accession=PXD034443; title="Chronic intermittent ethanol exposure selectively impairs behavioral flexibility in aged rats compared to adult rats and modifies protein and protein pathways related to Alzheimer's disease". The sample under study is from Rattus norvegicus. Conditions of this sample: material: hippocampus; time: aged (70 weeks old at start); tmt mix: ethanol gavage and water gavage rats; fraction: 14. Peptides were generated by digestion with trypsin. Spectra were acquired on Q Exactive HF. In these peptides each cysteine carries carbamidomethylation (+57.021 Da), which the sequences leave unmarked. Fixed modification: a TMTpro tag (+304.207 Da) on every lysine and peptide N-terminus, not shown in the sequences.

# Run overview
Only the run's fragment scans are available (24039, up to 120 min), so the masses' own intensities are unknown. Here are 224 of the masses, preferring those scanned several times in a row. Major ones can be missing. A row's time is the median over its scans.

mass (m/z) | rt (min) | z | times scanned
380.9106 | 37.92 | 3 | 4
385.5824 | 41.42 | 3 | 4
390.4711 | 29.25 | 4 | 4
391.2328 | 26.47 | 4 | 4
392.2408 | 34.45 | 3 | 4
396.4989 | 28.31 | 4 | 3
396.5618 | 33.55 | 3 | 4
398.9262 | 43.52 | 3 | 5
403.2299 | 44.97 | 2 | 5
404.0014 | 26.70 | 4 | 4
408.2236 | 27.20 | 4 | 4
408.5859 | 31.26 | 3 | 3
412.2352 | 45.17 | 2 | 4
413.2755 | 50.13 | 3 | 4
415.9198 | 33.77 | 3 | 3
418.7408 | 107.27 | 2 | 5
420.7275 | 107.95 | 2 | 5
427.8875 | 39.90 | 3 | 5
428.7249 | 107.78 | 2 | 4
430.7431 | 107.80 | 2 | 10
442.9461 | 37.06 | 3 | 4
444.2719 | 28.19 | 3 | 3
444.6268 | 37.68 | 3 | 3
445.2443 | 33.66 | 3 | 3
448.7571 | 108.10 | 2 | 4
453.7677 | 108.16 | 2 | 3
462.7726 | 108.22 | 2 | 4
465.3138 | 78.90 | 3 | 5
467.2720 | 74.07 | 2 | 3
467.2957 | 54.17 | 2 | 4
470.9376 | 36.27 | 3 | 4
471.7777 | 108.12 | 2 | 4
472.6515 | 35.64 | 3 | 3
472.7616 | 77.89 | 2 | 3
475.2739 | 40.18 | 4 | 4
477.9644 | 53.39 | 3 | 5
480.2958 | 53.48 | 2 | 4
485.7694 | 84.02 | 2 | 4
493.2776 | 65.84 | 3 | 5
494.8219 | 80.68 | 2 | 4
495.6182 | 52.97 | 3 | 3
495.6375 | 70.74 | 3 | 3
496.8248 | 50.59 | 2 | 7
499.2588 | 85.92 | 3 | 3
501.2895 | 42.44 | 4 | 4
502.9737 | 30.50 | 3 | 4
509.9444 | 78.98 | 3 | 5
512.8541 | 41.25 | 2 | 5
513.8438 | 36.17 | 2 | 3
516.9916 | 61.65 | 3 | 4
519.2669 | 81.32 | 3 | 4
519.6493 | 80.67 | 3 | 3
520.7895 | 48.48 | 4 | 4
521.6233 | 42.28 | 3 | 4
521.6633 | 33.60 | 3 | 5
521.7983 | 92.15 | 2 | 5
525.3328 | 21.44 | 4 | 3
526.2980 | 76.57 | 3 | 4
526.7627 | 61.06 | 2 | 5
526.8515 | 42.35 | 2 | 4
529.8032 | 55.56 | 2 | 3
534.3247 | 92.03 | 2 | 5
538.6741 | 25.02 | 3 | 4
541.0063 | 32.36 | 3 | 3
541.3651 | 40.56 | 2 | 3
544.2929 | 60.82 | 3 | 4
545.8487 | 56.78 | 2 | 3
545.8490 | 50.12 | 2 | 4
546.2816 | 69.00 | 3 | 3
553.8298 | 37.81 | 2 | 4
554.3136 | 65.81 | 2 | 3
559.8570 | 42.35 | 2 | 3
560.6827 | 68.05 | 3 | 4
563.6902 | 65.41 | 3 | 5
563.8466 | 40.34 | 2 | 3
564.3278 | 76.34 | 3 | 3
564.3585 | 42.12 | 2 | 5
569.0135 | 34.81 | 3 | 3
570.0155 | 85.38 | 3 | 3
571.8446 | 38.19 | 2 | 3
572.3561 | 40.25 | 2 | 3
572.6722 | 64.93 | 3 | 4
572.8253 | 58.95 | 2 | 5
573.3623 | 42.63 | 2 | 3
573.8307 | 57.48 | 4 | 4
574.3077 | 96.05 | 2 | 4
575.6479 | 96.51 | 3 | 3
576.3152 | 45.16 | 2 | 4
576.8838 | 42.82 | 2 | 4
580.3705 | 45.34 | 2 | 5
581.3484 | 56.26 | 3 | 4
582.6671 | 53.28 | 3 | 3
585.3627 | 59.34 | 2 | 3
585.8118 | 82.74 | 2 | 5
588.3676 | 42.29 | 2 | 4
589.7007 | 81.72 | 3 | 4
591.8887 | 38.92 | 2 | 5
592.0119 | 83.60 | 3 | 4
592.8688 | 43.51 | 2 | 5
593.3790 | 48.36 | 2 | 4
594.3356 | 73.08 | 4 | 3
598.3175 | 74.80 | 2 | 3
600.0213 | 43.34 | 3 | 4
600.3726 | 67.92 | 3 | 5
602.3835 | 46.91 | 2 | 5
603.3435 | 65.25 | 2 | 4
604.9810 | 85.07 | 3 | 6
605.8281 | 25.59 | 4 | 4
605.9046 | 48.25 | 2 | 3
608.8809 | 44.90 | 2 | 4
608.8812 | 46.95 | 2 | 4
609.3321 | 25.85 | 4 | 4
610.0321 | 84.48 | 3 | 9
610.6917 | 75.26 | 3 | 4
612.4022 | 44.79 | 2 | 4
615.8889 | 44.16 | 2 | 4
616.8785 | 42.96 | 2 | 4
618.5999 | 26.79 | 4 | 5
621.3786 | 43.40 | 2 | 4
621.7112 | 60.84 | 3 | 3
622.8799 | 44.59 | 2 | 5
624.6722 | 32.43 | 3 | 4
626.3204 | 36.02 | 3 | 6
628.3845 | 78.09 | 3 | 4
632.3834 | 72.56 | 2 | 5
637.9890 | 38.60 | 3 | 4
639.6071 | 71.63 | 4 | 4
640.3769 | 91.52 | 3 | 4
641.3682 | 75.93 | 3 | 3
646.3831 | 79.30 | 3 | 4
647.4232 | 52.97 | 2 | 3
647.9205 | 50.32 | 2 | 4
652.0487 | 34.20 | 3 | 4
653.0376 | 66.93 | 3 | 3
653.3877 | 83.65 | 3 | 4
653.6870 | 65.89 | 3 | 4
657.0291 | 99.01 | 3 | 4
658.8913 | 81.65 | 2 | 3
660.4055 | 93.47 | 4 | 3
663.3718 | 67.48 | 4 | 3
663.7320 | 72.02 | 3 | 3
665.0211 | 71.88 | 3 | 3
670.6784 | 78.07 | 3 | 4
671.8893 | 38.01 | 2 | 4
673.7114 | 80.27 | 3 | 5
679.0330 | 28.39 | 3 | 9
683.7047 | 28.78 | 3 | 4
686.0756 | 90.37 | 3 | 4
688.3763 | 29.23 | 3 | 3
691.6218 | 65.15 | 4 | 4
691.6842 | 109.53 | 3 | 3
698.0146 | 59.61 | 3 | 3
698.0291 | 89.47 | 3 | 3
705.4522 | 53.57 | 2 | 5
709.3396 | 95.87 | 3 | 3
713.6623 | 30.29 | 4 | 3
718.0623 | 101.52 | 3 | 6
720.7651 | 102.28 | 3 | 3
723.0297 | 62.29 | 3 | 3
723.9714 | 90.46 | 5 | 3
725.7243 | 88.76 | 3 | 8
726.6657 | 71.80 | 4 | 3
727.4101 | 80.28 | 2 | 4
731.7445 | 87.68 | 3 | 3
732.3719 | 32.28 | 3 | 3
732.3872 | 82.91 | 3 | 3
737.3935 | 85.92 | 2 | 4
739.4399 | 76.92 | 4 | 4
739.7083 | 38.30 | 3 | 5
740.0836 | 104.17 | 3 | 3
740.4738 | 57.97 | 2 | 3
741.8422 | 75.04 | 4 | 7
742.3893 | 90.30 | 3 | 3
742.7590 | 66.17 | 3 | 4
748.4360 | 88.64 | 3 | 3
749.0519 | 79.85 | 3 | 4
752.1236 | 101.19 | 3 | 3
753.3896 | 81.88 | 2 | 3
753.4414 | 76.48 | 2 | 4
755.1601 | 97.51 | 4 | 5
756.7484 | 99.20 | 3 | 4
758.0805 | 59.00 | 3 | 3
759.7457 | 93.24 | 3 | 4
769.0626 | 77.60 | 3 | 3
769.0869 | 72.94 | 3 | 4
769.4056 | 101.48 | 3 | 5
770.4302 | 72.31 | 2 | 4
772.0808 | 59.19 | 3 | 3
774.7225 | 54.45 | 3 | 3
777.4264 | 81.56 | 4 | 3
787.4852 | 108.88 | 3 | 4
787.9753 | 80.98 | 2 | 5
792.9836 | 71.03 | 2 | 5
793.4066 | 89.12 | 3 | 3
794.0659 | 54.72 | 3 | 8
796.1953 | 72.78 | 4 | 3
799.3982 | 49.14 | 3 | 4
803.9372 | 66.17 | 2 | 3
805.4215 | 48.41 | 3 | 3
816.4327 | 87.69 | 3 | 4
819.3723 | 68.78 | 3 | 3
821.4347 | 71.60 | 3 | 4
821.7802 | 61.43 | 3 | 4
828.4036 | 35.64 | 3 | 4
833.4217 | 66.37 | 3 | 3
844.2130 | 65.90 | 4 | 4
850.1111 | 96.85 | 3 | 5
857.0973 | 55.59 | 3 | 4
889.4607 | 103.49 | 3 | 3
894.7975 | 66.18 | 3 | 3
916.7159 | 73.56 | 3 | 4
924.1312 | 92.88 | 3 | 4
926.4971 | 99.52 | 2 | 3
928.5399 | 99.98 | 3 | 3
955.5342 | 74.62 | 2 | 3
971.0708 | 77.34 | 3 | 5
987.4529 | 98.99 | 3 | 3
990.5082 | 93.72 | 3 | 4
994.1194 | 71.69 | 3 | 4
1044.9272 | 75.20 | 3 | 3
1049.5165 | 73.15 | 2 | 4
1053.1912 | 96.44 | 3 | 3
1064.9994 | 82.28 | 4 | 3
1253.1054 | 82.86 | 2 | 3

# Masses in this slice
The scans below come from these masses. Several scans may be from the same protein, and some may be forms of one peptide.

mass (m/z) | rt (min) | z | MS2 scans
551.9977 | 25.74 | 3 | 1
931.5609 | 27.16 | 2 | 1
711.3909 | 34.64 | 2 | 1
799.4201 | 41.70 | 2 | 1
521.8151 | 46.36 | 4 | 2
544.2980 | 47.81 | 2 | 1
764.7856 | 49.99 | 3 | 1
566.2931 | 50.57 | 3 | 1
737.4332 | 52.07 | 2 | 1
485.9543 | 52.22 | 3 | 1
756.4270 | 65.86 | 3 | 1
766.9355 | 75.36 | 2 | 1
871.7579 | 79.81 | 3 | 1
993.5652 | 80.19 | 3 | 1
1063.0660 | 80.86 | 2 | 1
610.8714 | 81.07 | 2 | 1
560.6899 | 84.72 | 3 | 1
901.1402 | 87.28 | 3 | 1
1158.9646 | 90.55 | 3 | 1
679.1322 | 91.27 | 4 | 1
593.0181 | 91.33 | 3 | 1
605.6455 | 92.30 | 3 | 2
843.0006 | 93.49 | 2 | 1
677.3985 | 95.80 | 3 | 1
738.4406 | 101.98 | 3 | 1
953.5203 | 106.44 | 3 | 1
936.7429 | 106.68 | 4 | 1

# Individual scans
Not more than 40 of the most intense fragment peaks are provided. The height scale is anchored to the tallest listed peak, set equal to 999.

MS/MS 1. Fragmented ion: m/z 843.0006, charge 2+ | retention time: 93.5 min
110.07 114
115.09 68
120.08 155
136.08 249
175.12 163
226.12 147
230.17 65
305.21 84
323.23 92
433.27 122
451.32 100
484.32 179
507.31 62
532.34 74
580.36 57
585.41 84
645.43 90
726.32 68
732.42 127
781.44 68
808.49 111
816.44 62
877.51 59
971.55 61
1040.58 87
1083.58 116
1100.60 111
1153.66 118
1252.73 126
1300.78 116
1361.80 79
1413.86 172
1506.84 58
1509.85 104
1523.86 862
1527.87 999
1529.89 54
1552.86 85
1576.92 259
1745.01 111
Top candidate: QVLYYELLAIR
Match confidence: 0.99
Marked peaks: y1 at 175.12; y5 at 585.41; y7 at 877.51; y8 at 1040.58; y9 at 1153.66; y10 at 1252.73; b1 at 433.27; b2 at 532.34; b3 at 645.43; b4 at 808.49; b5 at 971.55; b6 at 1100.60; b6-NH3 at 1083.58; Y immonium at 136.08; intact tag at 305.21

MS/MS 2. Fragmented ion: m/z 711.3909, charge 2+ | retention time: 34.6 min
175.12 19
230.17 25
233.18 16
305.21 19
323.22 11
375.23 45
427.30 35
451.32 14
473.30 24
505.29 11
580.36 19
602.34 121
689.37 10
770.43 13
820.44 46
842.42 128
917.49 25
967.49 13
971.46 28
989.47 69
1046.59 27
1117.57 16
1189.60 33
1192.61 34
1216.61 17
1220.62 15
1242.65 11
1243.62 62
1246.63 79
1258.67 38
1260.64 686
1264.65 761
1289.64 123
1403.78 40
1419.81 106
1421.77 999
Top candidate: AEVTDEK and a sodium ion in place of a proton (+21.982 Da), position not fixed by the fragments
Match confidence: 0.35
Other candidates: another sequence or form (prob. 0.65)
Marked peaks: y1 at 451.32; y2 at 602.34; y5 at 917.49; b2 at 505.29; b5 at 820.44; b6 at 971.46; precursor at 1421.77; intact tag at 305.21

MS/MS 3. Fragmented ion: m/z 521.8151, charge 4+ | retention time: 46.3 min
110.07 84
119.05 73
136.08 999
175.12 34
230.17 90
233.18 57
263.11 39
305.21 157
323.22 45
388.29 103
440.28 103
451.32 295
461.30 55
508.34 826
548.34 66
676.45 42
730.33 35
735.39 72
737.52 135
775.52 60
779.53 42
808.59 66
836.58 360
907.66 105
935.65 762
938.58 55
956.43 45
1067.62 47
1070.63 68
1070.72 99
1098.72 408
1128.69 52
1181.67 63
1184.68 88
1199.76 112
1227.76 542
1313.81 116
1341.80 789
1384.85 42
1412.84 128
Top candidate: KVVYENAYGK picked at isotope +1
Match confidence: 0.99
Marked peaks: y1 at 451.32; y2 at 508.34; b1 at 737.52; b2 at 836.58; b3 at 935.65; b4 at 1098.72; b5 at 1227.76; b6 at 1341.80; b7 at 1412.84; a2 at 808.59; a3 at 907.66; a4 at 1070.72; a5 at 1199.76; a6 at 1313.81; a7 at 1384.85; Y immonium at 136.08; intact tag at 305.21

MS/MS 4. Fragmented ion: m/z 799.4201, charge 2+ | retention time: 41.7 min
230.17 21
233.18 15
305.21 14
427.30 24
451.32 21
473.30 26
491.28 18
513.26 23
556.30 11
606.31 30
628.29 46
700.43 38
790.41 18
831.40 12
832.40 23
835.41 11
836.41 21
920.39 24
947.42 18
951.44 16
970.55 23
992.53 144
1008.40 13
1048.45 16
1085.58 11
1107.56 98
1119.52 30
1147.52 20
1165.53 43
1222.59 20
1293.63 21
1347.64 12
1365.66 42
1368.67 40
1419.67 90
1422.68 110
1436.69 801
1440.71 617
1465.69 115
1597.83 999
Top candidate: ADDYEQVK + a sodium ion in place of a proton (+21.982 Da) (site open)
Match confidence: 0.40
Other candidates: another sequence or form (prob. 0.60)
Marked peaks: y1 at 451.32; y5 at 992.53; y6 at 1107.56; y7 at 1222.59; b2 at 491.28; b3 at 606.31; b5 at 920.39; b6 at 1048.45; b7 at 1147.52; a7 at 1119.52; precursor-H2O++ at 790.41; precursor at 1597.83; intact tag at 305.21

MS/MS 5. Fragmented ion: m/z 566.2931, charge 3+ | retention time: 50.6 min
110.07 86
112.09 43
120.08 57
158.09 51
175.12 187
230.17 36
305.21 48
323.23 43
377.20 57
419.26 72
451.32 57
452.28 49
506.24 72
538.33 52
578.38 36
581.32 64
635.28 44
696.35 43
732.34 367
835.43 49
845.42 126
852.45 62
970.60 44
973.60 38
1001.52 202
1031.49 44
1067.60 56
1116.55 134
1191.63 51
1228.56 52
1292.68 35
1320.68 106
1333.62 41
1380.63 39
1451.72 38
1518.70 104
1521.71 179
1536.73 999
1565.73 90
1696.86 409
Top candidate: FEDRLPEEMAR
Match confidence: 0.99
Marked peaks: y1 at 175.12; y3 at 377.20; y4 at 506.24; y5 at 635.28; y6 at 732.34; y7 at 845.42; y8 at 1001.52; y9 at 1116.55; b1 at 452.28; b2 at 581.32; b3 at 696.35; b4 at 852.45; b7 at 1191.63; b8 at 1320.68; b9 at 1451.72; y1-NH3 at 158.09; y10-NH3 at 1228.56; b4-NH3 at 835.43; a8 at 1292.68; precursor at 1696.86; R-NH3 immonium at 112.09; F immonium at 120.08; intact tag at 305.21

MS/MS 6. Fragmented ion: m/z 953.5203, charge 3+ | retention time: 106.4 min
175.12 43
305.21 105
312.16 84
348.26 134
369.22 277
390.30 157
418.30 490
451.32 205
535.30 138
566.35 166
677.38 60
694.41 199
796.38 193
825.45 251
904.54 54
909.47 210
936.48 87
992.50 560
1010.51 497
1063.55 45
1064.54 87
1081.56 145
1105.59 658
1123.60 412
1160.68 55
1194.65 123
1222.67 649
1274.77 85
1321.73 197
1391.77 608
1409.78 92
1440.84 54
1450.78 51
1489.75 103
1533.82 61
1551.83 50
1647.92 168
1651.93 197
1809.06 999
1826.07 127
Top candidate: TM[Oxidation]QDITLVVETLLQQMQDK
Match confidence: 0.99
Marked peaks: y1 at 451.32; y2 at 566.35; y3 at 694.41; y4 at 825.45; y6 at 1081.56; y7 at 1194.65; b4 at 796.38; b5 at 909.47; b6 at 1010.51; b7 at 1123.60; b8 at 1222.67; b9 at 1321.73; b10 at 1450.78; b11 at 1551.83; y3-NH3 at 677.38; y5-NH3 at 936.48; y6-H2O at 1063.55; y6-NH3 at 1064.54; b6-H2O at 992.50; b7-H2O at 1105.59; b11-H2O at 1533.82; intact tag at 305.21

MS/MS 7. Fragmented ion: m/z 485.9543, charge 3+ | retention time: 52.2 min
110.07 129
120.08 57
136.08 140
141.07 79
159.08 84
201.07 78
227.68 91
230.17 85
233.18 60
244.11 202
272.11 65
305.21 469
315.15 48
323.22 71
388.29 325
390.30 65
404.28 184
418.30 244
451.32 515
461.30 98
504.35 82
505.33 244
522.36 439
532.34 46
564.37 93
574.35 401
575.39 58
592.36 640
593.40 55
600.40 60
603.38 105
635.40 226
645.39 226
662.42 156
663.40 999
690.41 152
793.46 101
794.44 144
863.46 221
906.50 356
Top candidate: LSSAMS[Dehydrated]AAK
Match confidence: 0.90
Marked peaks: y1 at 451.32; y2 at 522.36; y3 at 593.40; y4 at 662.42; y5 at 793.46; b1 at 418.30; b2 at 505.33; b3 at 592.36; b4 at 663.40; b5 at 794.44; b6 at 863.46; y2-H2O at 504.35; y3-H2O at 575.39; b3-H2O at 574.35; b4-H2O at 645.39; a1 at 390.30; a3 at 564.37; a4 at 635.40; internal-S[Dehydrated]A at 141.07; internal-SA at 159.08; internal-MS[Dehydrated] at 201.07; internal-AMS[Dehydrated] at 272.11; intact tag at 305.21

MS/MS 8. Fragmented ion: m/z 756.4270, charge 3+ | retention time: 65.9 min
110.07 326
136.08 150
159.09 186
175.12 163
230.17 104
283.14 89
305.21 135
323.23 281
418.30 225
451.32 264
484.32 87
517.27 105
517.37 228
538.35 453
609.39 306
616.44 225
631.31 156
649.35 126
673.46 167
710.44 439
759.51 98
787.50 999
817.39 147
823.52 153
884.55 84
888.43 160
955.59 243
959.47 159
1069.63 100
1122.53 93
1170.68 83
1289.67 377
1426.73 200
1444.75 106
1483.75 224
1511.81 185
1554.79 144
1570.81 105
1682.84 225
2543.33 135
Top candidate: IVVGNPANTNCLTASK
Match confidence: 0.99
Marked peaks: y1 at 451.32; y2 at 538.35; y3 at 609.39; y4 at 710.44; y5 at 823.52; b1 at 418.30; b2 at 517.37; b3 at 616.44; b4 at 673.46; b5 at 787.50; b6 at 884.55; b7 at 955.59; b8 at 1069.63; b9 at 1170.68; b11 at 1444.75; a5 at 759.51; internal-NPA at 283.14; intact tag at 305.21

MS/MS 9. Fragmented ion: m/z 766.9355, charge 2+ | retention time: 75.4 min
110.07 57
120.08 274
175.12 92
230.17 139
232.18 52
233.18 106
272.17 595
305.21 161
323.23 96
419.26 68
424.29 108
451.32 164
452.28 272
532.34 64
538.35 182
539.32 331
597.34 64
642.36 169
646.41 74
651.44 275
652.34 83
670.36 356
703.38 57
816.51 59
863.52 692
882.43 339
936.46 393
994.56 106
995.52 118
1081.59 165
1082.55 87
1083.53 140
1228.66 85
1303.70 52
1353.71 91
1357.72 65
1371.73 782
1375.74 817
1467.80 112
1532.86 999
Top candidate: FSMPDLSK
Match confidence: 0.99
Marked peaks: y1 at 451.32; y2 at 538.35; y3 at 651.44; y5 at 863.52; y6 at 994.56; y7 at 1081.59; b1 at 452.28; b2 at 539.32; b3 at 670.36; b5 at 882.43; b6 at 995.52; b7 at 1082.55; b3-H2O at 652.34; a1 at 424.29; a3 at 642.36; precursor at 1532.86; F immonium at 120.08; intact tag at 305.21

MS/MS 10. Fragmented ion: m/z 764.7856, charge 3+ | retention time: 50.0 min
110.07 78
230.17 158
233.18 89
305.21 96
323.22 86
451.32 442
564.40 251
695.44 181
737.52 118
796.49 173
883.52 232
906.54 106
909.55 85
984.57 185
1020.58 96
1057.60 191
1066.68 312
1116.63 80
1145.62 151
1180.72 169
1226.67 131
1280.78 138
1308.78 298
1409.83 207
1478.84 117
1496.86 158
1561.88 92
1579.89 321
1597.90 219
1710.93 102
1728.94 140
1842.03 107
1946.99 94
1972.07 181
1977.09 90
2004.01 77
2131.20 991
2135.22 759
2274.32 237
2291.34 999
Top candidate: KLTDNQTSTMIK
Match confidence: 0.99
Marked peaks: y1 at 451.32; y2 at 564.40; y3 at 695.44; y4 at 796.49; y5 at 883.52; y6 at 984.57; y8 at 1226.67; b1 at 737.52; b4 at 1066.68; b5 at 1180.72; b6 at 1308.78; b7 at 1409.83; b8 at 1496.86; b9 at 1597.90; b10 at 1728.94; b11 at 1842.03; b8-H2O at 1478.84; b9-H2O at 1579.89; b10-H2O at 1710.93; a6 at 1280.78; intact tag at 305.21

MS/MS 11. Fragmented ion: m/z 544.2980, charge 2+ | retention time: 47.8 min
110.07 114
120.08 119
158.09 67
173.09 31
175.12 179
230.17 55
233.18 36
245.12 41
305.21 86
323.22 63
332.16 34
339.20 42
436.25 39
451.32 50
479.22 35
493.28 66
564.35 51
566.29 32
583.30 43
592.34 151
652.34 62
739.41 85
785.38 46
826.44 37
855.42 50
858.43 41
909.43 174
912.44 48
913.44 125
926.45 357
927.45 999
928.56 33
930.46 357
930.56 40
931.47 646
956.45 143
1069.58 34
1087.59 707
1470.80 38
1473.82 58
Top candidate: MGVFSSR
Match confidence: 0.99
Marked peaks: y1 at 175.12; y6 at 652.34; b1 at 436.25; b2 at 493.28; b3 at 592.34; b4 at 739.41; b5 at 826.44; y1-NH3 at 158.09; y2-NH3 at 245.12; y3-NH3 at 332.16; y4-NH3 at 479.22; a3 at 564.35; precursor at 1087.59; F immonium at 120.08; intact tag at 305.21

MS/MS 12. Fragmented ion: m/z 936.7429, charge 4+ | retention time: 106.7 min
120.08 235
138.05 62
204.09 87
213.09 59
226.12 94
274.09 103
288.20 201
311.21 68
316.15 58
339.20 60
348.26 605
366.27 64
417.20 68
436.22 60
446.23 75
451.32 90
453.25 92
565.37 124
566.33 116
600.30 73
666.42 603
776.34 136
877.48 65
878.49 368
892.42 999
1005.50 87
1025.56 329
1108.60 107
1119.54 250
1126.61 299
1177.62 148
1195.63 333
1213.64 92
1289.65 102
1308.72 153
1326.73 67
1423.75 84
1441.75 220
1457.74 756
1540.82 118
Top candidate: FLTPDFTSLDVLTFAGSGIPAGINIPNYDDLR
Match confidence: 0.90
Marked peaks: y2 at 288.20; y7 at 892.42; y8 at 1005.50; y9 at 1119.54; y11 at 1289.65; y13 at 1457.74; b2 at 565.37; b3 at 666.42; b5 at 878.49; b6 at 1025.56; b7 at 1126.61; b8 at 1213.64; b9 at 1326.73; b10 at 1441.75; b11 at 1540.82; b7-H2O at 1108.60; b8-H2O at 1195.63; b9-H2O at 1308.72; b10-H2O at 1423.75; internal-PD at 213.09; internal-PAG at 226.12; internal-SLD at 316.15; internal-GIPA at 339.20; internal-TSLD at 417.20; internal-PAGIN at 453.25; internal-PAGINI at 566.33; F immonium at 120.08

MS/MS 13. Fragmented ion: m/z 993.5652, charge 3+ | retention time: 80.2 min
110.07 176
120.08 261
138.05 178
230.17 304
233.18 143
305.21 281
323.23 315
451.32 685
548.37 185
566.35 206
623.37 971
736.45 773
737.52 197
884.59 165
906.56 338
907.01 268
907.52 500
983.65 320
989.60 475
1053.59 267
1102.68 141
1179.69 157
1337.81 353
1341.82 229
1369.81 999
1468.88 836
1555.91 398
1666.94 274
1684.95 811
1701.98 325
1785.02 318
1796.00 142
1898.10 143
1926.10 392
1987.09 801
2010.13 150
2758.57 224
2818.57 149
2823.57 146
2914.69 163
Top candidate: KFVGGSGQVSEQIM[Oxidation]GLLGDK
Match confidence: 0.99
Marked peaks: y1 at 451.32; y2 at 566.35; y3 at 623.37; y4 at 736.45; y6 at 906.56; y7 at 1053.59; b1 at 737.52; b2 at 884.59; b3 at 983.65; b8 at 1369.81; b9 at 1468.88; b10 at 1555.91; b11 at 1684.95; b12++ at 907.01; b13 at 1926.10; y7-CH4SO at 989.60; y8-CH4SO at 1102.68; b11-H2O at 1666.94; b12-NH3 at 1796.00; a8 at 1341.82; a13 at 1898.10; F immonium at 120.08; intact tag at 305.21; b12++ isotope at 907.52

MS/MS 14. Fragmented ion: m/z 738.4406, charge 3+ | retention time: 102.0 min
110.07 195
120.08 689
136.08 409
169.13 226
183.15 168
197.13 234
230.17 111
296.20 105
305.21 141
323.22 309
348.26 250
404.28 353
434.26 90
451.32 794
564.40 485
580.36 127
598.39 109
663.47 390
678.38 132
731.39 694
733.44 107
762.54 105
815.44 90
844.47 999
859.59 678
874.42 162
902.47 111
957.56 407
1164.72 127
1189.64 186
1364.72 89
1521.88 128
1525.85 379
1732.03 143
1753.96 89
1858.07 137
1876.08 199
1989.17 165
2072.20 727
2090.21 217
Top candidate: VPDDLLYSFPVVIK
Match confidence: 0.99
Marked peaks: y1 at 451.32; y2 at 564.40; y3 at 663.47; y4 at 762.54; y5 at 859.59; b1 at 404.28; b4 at 731.39; b5 at 844.47; b6 at 957.56; b8-H2O at 1189.64; internal-PV-CO at 169.13; internal-PV at 197.13; internal-PVV at 296.20; F immonium at 120.08; Y immonium at 136.08; intact tag at 305.21

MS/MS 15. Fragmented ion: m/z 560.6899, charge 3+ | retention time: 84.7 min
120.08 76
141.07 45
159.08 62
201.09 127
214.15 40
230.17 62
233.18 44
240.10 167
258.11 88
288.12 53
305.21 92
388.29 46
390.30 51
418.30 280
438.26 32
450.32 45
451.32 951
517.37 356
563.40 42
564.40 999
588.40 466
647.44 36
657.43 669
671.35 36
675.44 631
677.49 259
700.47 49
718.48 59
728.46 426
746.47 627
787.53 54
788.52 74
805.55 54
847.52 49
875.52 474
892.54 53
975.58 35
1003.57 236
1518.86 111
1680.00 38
Top candidate: LVASAEQLLK
Match confidence: 0.99
Marked peaks: y1 at 451.32; y2 at 564.40; y3 at 677.49; y4 at 805.55; b1 at 418.30; b2 at 517.37; b3 at 588.40; b4 at 675.44; b5 at 746.47; b6 at 875.52; b7 at 1003.57; y4-H2O at 787.53; y4-NH3 at 788.52; b4-H2O at 657.43; b5-H2O at 728.46; a1 at 390.30; a4 at 647.44; a5 at 718.48; a6 at 847.52; a7 at 975.58; internal-AS-H2O at 141.07; internal-AS at 159.08; internal-AE at 201.09; internal-EQ-H2O at 240.10; internal-EQ at 258.11; internal-SAE at 288.12; intact tag at 305.21

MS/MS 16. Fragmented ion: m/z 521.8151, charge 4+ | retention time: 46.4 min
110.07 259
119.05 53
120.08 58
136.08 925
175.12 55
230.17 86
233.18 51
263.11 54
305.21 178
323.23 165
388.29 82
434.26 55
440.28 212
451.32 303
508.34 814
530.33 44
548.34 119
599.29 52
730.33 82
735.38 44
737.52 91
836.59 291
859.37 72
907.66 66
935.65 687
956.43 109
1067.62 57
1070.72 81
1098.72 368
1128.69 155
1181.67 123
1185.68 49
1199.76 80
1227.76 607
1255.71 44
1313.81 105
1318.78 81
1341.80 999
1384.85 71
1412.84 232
Top candidate: KVVYENAYGK picked at isotope +1
Match confidence: 0.99
Marked peaks: y1 at 451.32; y2 at 508.34; b1 at 737.52; b2 at 836.59; b3 at 935.65; b4 at 1098.72; b5 at 1227.76; b6 at 1341.80; b7 at 1412.84; a3 at 907.66; a4 at 1070.72; a5 at 1199.76; a6 at 1313.81; a7 at 1384.85; Y immonium at 136.08; intact tag at 305.21

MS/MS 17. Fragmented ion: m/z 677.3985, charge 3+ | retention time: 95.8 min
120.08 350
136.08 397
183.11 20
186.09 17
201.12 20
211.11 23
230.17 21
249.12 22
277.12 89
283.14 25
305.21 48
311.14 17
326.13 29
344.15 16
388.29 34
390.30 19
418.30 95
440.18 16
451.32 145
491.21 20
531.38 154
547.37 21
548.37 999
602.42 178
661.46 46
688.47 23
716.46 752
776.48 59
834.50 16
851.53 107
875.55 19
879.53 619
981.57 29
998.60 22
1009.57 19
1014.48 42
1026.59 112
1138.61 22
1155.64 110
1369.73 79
Top candidate: LLANYFEVDIPK
Match confidence: 0.99
Marked peaks: y1 at 451.32; y2 at 548.37; y3 at 661.46; y4 at 776.48; y5 at 875.55; b1 at 418.30; b2 at 531.38; b3 at 602.42; b4 at 716.46; b5 at 879.53; b6 at 1026.59; b7 at 1155.64; b9 at 1369.73; b6-NH3 at 1009.57; b7-NH3 at 1138.61; a1 at 390.30; a4 at 688.47; a5 at 851.53; a6 at 998.60; internal-AN at 186.09; internal-FE-CO at 249.12; internal-FE at 277.12; internal-YF-CO at 283.14; internal-YF at 311.14; internal-EVD-H2O at 326.13; internal-EVD at 344.15; internal-YFE at 440.18; internal-FEVD at 491.21; F immonium at 120.08; Y immonium at 136.08; intact tag at 305.21

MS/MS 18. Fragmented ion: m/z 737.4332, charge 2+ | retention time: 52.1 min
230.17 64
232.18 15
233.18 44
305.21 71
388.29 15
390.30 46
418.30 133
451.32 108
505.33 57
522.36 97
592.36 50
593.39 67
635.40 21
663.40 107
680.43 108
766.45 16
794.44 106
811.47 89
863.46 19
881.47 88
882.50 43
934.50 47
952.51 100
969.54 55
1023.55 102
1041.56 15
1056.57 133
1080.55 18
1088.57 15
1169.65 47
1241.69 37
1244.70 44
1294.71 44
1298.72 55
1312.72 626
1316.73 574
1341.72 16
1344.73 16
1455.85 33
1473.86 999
Compared with scan 7, this peptide measures about 18.01 Da heavier. Shared peaks include scan 7's b1, b2, b3, b4, b5, y1, y2 and y3. Moved by the same mass: scan 7's b6 to 881.47, y4 to 680.43, y5 to 811.47.
Top candidate: LSSAMSAAK
Match confidence: 0.99
Marked peaks: y1 at 451.32; y2 at 522.36; y3 at 593.39; y4 at 680.43; y5 at 811.47; y6 at 882.50; y7 at 969.54; y8 at 1056.57; b1 at 418.30; b2 at 505.33; b3 at 592.36; b4 at 663.40; b5 at 794.44; b6 at 881.47; b7 at 952.51; b8 at 1023.55; b6-H2O at 863.46; b7-H2O at 934.50; a1 at 390.30; a4 at 635.40; a5 at 766.45; precursor at 1473.86; intact tag at 305.21

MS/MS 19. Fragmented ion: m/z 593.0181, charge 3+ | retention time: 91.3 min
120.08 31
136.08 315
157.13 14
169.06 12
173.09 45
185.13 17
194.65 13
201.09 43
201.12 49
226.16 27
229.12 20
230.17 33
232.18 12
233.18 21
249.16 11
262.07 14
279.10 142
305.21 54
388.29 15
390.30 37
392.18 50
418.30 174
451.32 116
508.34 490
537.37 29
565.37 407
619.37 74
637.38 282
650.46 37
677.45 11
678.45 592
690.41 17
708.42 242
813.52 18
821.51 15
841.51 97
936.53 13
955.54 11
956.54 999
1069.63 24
Top candidate: LFLYDIAEGK
Match confidence: 0.99
Marked peaks: y1 at 451.32; y1++ at 226.16; y2 at 508.34; y3 at 637.38; y4 at 708.42; y5 at 821.51; y6 at 936.53; b1 at 418.30; b2 at 565.37; b3 at 678.45; b4 at 841.51; b5 at 956.54; b6 at 1069.63; y3-H2O at 619.37; y4-H2O at 690.41; a1 at 390.30; a2 at 537.37; a3 at 650.46; a4 at 813.52; internal-IA-CO at 157.13; internal-AE-CO at 173.09; internal-IA at 185.13; internal-AE at 201.09; internal-DI-CO at 201.12; internal-DI at 229.12; internal-YD at 279.10; internal-LYD at 392.18; F immonium at 120.08; Y immonium at 136.08; intact tag at 305.21

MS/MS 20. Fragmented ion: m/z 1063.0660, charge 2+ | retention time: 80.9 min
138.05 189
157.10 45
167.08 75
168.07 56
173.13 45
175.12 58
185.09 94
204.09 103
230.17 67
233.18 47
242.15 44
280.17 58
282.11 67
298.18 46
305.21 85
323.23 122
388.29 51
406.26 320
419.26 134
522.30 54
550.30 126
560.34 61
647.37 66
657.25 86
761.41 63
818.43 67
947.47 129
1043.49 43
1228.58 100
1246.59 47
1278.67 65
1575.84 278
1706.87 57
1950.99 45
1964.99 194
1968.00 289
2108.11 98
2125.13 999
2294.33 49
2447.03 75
Top candidate: NMPSLSAATLASLGGTSSR
Match confidence: 0.60
Other candidates: another sequence or form (prob. 0.40)
Marked peaks: y1 at 175.12; y14 at 1278.67; y17 at 1575.84; y18 at 1706.87; b1 at 419.26; b2 at 550.30; a2 at 522.30; precursor at 2125.13; intact tag at 305.21

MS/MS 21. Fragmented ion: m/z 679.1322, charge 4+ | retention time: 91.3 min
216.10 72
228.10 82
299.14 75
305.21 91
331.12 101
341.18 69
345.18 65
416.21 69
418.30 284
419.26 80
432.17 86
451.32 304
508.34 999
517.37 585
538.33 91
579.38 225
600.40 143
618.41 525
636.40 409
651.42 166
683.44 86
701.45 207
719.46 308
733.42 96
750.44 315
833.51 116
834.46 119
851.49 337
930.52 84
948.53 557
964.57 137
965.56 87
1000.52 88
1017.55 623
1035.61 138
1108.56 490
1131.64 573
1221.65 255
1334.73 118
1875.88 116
Top candidate: LVTTNDCILSSAVALTNGAGK
Match confidence: 0.99
Marked peaks: y1 at 451.32; y2 at 508.34; y3 at 579.38; y4 at 636.40; y5 at 750.44; y6 at 851.49; y7 at 964.57; y8 at 1035.61; b1 at 418.30; b2 at 517.37; b3 at 618.41; b4 at 719.46; b5 at 833.51; b6 at 948.53; b7 at 1108.56; b8 at 1221.65; b9 at 1334.73; y5-NH3 at 733.42; y6-NH3 at 834.46; b3-H2O at 600.40; b4-H2O at 701.45; b6-H2O at 930.52; internal-TN at 216.10; internal-TND at 331.12; internal-SSAV at 345.18; internal-VTTN at 416.21; internal-TTND at 432.17; intact tag at 305.21

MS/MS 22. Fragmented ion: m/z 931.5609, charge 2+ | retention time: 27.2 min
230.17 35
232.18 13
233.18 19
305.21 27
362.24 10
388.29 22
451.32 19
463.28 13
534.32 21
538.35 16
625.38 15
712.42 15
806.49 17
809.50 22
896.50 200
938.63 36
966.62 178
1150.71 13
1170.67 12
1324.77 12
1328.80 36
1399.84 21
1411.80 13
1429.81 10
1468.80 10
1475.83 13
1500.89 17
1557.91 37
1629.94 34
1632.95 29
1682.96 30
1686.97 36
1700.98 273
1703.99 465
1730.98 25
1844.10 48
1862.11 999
Top candidate: GTAKPSSSSK
Match confidence: 0.99
Marked peaks: y1 at 451.32; y2 at 538.35; y3 at 625.38; y4 at 712.42; y6 at 896.50; y7 at 1328.80; y8 at 1399.84; y9 at 1500.89; b1 at 362.24; b2 at 463.28; b3 at 534.32; b4 at 966.62; b6 at 1150.71; b8 at 1324.77; b9 at 1411.80; a4 at 938.63; precursor at 1862.11; intact tag at 305.21

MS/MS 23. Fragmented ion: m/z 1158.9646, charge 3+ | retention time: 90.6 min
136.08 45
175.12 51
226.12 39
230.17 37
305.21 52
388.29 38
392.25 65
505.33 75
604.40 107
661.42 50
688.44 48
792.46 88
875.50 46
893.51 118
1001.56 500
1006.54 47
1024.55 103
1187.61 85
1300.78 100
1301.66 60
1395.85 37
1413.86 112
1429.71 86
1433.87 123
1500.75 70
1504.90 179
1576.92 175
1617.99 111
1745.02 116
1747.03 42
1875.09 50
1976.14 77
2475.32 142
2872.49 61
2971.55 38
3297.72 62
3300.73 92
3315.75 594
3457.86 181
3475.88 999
Top candidate: no confident match

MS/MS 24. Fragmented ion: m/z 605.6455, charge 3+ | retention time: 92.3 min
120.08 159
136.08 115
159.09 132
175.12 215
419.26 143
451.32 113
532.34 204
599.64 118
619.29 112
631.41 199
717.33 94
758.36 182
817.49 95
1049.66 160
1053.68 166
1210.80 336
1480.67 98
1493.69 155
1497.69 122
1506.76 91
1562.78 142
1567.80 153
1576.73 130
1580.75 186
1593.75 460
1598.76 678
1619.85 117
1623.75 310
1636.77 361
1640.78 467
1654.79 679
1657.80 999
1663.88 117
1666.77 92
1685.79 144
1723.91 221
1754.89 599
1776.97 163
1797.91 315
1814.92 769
Top candidate: NIVWIAECIAQR + a calcium ion in place of two protons (+37.947 Da) (site open)
Match confidence: 0.40
Other candidates: another sequence or form (prob. 0.60)
Marked peaks: y1 at 175.12; b1 at 419.26; b2 at 532.34; b3 at 631.41; b4 at 817.49; precursor-H2O+++ at 599.64; precursor at 1814.92; W immonium at 159.09

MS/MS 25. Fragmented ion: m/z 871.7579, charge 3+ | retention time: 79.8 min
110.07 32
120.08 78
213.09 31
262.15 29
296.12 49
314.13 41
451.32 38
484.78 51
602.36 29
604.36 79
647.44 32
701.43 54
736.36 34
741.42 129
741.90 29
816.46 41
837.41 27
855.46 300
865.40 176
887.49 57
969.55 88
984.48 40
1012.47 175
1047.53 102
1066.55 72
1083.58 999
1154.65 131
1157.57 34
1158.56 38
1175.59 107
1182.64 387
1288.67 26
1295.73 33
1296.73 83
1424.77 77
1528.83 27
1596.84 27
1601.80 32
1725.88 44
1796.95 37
Top candidate: MENGEFPDTIQCADVQLVSR
Match confidence: 0.99
Marked peaks: y2 at 262.15; y5 at 602.36; y6 at 701.43; y7 at 816.46; y8 at 887.49; y9 at 1047.53; y10 at 1175.59; y11 at 1288.67; y14 at 1601.80; b4 at 736.36; b5 at 865.40; b6 at 1012.47; y10-H2O at 1157.57; y10-NH3 at 1158.56; a5 at 837.41; a6 at 984.48; internal-PDT-H2O at 296.12; internal-PDT at 314.13; F immonium at 120.08

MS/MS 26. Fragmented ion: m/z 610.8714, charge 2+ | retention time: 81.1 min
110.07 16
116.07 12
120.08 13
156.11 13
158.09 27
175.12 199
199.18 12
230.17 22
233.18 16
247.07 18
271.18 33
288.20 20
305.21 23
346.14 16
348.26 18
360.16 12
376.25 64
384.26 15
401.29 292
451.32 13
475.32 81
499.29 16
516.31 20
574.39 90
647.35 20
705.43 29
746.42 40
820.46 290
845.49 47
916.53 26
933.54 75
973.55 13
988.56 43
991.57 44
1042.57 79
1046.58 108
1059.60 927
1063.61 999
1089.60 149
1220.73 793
Top candidate: AVVMDLLR
Match confidence: 0.99
Marked peaks: y1 at 175.12; y2 at 288.20; y3 at 401.29; y4 at 516.31; y5 at 647.35; y6 at 746.42; y7 at 845.49; b1 at 376.25; b2 at 475.32; b3 at 574.39; b4 at 705.43; b5 at 820.46; b6 at 933.54; y1-NH3 at 158.09; y2-NH3 at 271.18; y3-NH3 at 384.26; y4-NH3 at 499.29; a1 at 348.26; precursor at 1220.73; internal-VMD at 346.14; internal-MDL at 360.16; intact tag at 305.21

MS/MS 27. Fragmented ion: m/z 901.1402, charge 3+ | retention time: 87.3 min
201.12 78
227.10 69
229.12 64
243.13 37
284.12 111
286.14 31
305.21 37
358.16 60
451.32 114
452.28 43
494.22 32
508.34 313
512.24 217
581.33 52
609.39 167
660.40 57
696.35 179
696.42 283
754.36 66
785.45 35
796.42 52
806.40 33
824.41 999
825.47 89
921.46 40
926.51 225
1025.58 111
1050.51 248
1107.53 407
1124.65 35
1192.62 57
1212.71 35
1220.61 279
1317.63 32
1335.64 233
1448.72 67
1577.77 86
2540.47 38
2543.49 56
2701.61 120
Top candidate: FEDQPEGIDLEVVTESTGK
Match confidence: 0.99
Marked peaks: y1 at 451.32; y2 at 508.34; y3 at 609.39; y4 at 696.42; y5 at 825.47; y6 at 926.51; y7 at 1025.58; y8 at 1124.65; b1 at 452.28; b2 at 581.33; b3 at 696.35; b4 at 824.41; b5 at 921.46; b6 at 1050.51; b7 at 1107.53; b8 at 1220.61; b9 at 1335.64; b10 at 1448.72; b11 at 1577.77; b4-H2O at 806.40; b9-H2O at 1317.63; a4 at 796.42; a8 at 1192.62; internal-VT at 201.12; internal-PE at 227.10; internal-ID at 229.12; internal-LE at 243.13; internal-PEG at 284.12; internal-GID at 286.14; internal-DLE at 358.16; internal-PEGID at 512.24; intact tag at 305.21

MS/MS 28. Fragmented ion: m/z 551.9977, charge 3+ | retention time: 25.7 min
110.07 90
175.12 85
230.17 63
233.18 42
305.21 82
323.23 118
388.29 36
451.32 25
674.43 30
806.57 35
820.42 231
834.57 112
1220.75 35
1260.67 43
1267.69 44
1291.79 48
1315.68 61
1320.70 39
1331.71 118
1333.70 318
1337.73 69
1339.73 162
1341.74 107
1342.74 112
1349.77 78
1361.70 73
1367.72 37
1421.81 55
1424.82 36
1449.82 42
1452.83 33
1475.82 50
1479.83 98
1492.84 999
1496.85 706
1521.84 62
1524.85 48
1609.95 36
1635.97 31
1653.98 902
Top candidate: PKPSTTATSR
Match confidence: 0.65
Other candidates: another sequence or form (prob. 0.35)
Marked peaks: y1 at 175.12; y8 at 820.42; b2 at 834.57; b6 at 1220.75; b7 at 1291.79; a2 at 806.57; precursor at 1653.98; intact tag at 305.21

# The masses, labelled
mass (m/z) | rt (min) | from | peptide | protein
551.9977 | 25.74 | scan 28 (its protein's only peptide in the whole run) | PKPSTTATSR (uncertain) | Spata2, if the peptide is right (rests on one peptide)
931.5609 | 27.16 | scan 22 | GTAKPSSSSK | Ppp2r5d
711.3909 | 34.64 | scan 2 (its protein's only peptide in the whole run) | AEVTDEK and a sodium ion in place of a proton (+21.982 Da), position not fixed by the fragments (only a guess) | Prkca, if the peptide is right (rests on one peptide)
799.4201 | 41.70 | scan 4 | ADDYEQVK and a sodium ion in place of a proton (+21.982 Da), position not fixed by the fragments (only a guess) | Atp6v0d1, if the peptide is right
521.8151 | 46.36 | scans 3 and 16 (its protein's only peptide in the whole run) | KVVYENAYGK picked at isotope +1 | Txnrd1 (rests on one peptide)
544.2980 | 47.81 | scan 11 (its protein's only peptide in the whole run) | MGVFSSR | Alg5 (rests on one peptide)
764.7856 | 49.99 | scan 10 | KLTDNQTSTMIK | Ago1
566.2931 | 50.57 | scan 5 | FEDRLPEEMAR | Cdc42bpa
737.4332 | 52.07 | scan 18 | LSSAMSAAK | Mdh1
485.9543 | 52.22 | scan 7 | LSSAMS[Dehydrated]AAK | Mdh1
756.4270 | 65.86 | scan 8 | IVVGNPANTNCLTASK | Mdh1
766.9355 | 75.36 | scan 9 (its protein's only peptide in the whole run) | FSMPDLSK | Prickle2 (rests on one peptide)
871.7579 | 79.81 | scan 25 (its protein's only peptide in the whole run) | MENGEFPDTIQCADVQLVSR | Klk6 (rests on one peptide)
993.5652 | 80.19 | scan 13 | KFVGGSGQVSEQIM[Oxidation]GLLGDK | Maoa
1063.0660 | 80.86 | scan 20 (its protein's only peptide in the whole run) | NMPSLSAATLASLGGTSSR (uncertain) | Lrrfip1, if the peptide is right (rests on one peptide)
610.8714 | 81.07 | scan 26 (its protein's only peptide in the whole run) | AVVMDLLR | Acaca (rests on one peptide)
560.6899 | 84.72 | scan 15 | LVASAEQLLK | Dpp3
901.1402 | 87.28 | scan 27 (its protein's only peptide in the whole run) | FEDQPEGIDLEVVTESTGK | Supt5h (rests on one peptide)
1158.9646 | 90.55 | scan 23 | not assigned | -
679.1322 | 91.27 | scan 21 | LVTTNDCILSSAVALTNGAGK | Ppp1r21
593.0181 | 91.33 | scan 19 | LFLYDIAEGK | Cdc42bpa
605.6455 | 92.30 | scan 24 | NIVWIAECIAQR + a calcium ion in place of two protons (+37.947 Da) (site open) (only a guess) | Atp6v0d1, if the peptide is right
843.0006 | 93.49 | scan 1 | QVLYYELLAIR | a variant or close relative of Ago1
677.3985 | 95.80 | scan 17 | LLANYFEVDIPK | Ago1
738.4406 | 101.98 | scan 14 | VPDDLLYSFPVVIK | Mdh1
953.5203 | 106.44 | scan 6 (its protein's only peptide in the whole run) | TM[Oxidation]QDITLVVETLLQQMQDK | Hsbp1 (rests on one peptide)
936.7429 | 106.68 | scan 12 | FLTPDFTSLDVLTFAGSGIPAGINIPNYDDLR | Dpp3

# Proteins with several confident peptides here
- Scans 1, 10 and 17: 3 peptides of Protein argonaute-1 (Ago1, A0A8I5Y871) or of its close relatives.
- Scans 5 and 19: 2 peptides of Serine/threonine-protein kinase MRCK alpha (Cdc42bpa, O54874). These scans cover residues 169-179 and 1113-1122 of its 1732 residues.
- Scans 7, 8, 14 and 18: 3 peptides of Malate dehydrogenase, cytoplasmic (Mdh1, O88989). These scans cover residues 127-142, 240-248 and 280-293 of its 334 residues.
- Scans 12 and 15: 2 peptides of Dipeptidyl peptidase 3 (Dpp3, O55096). These scans cover residues 346-355 and 368-399 of its 738 residues.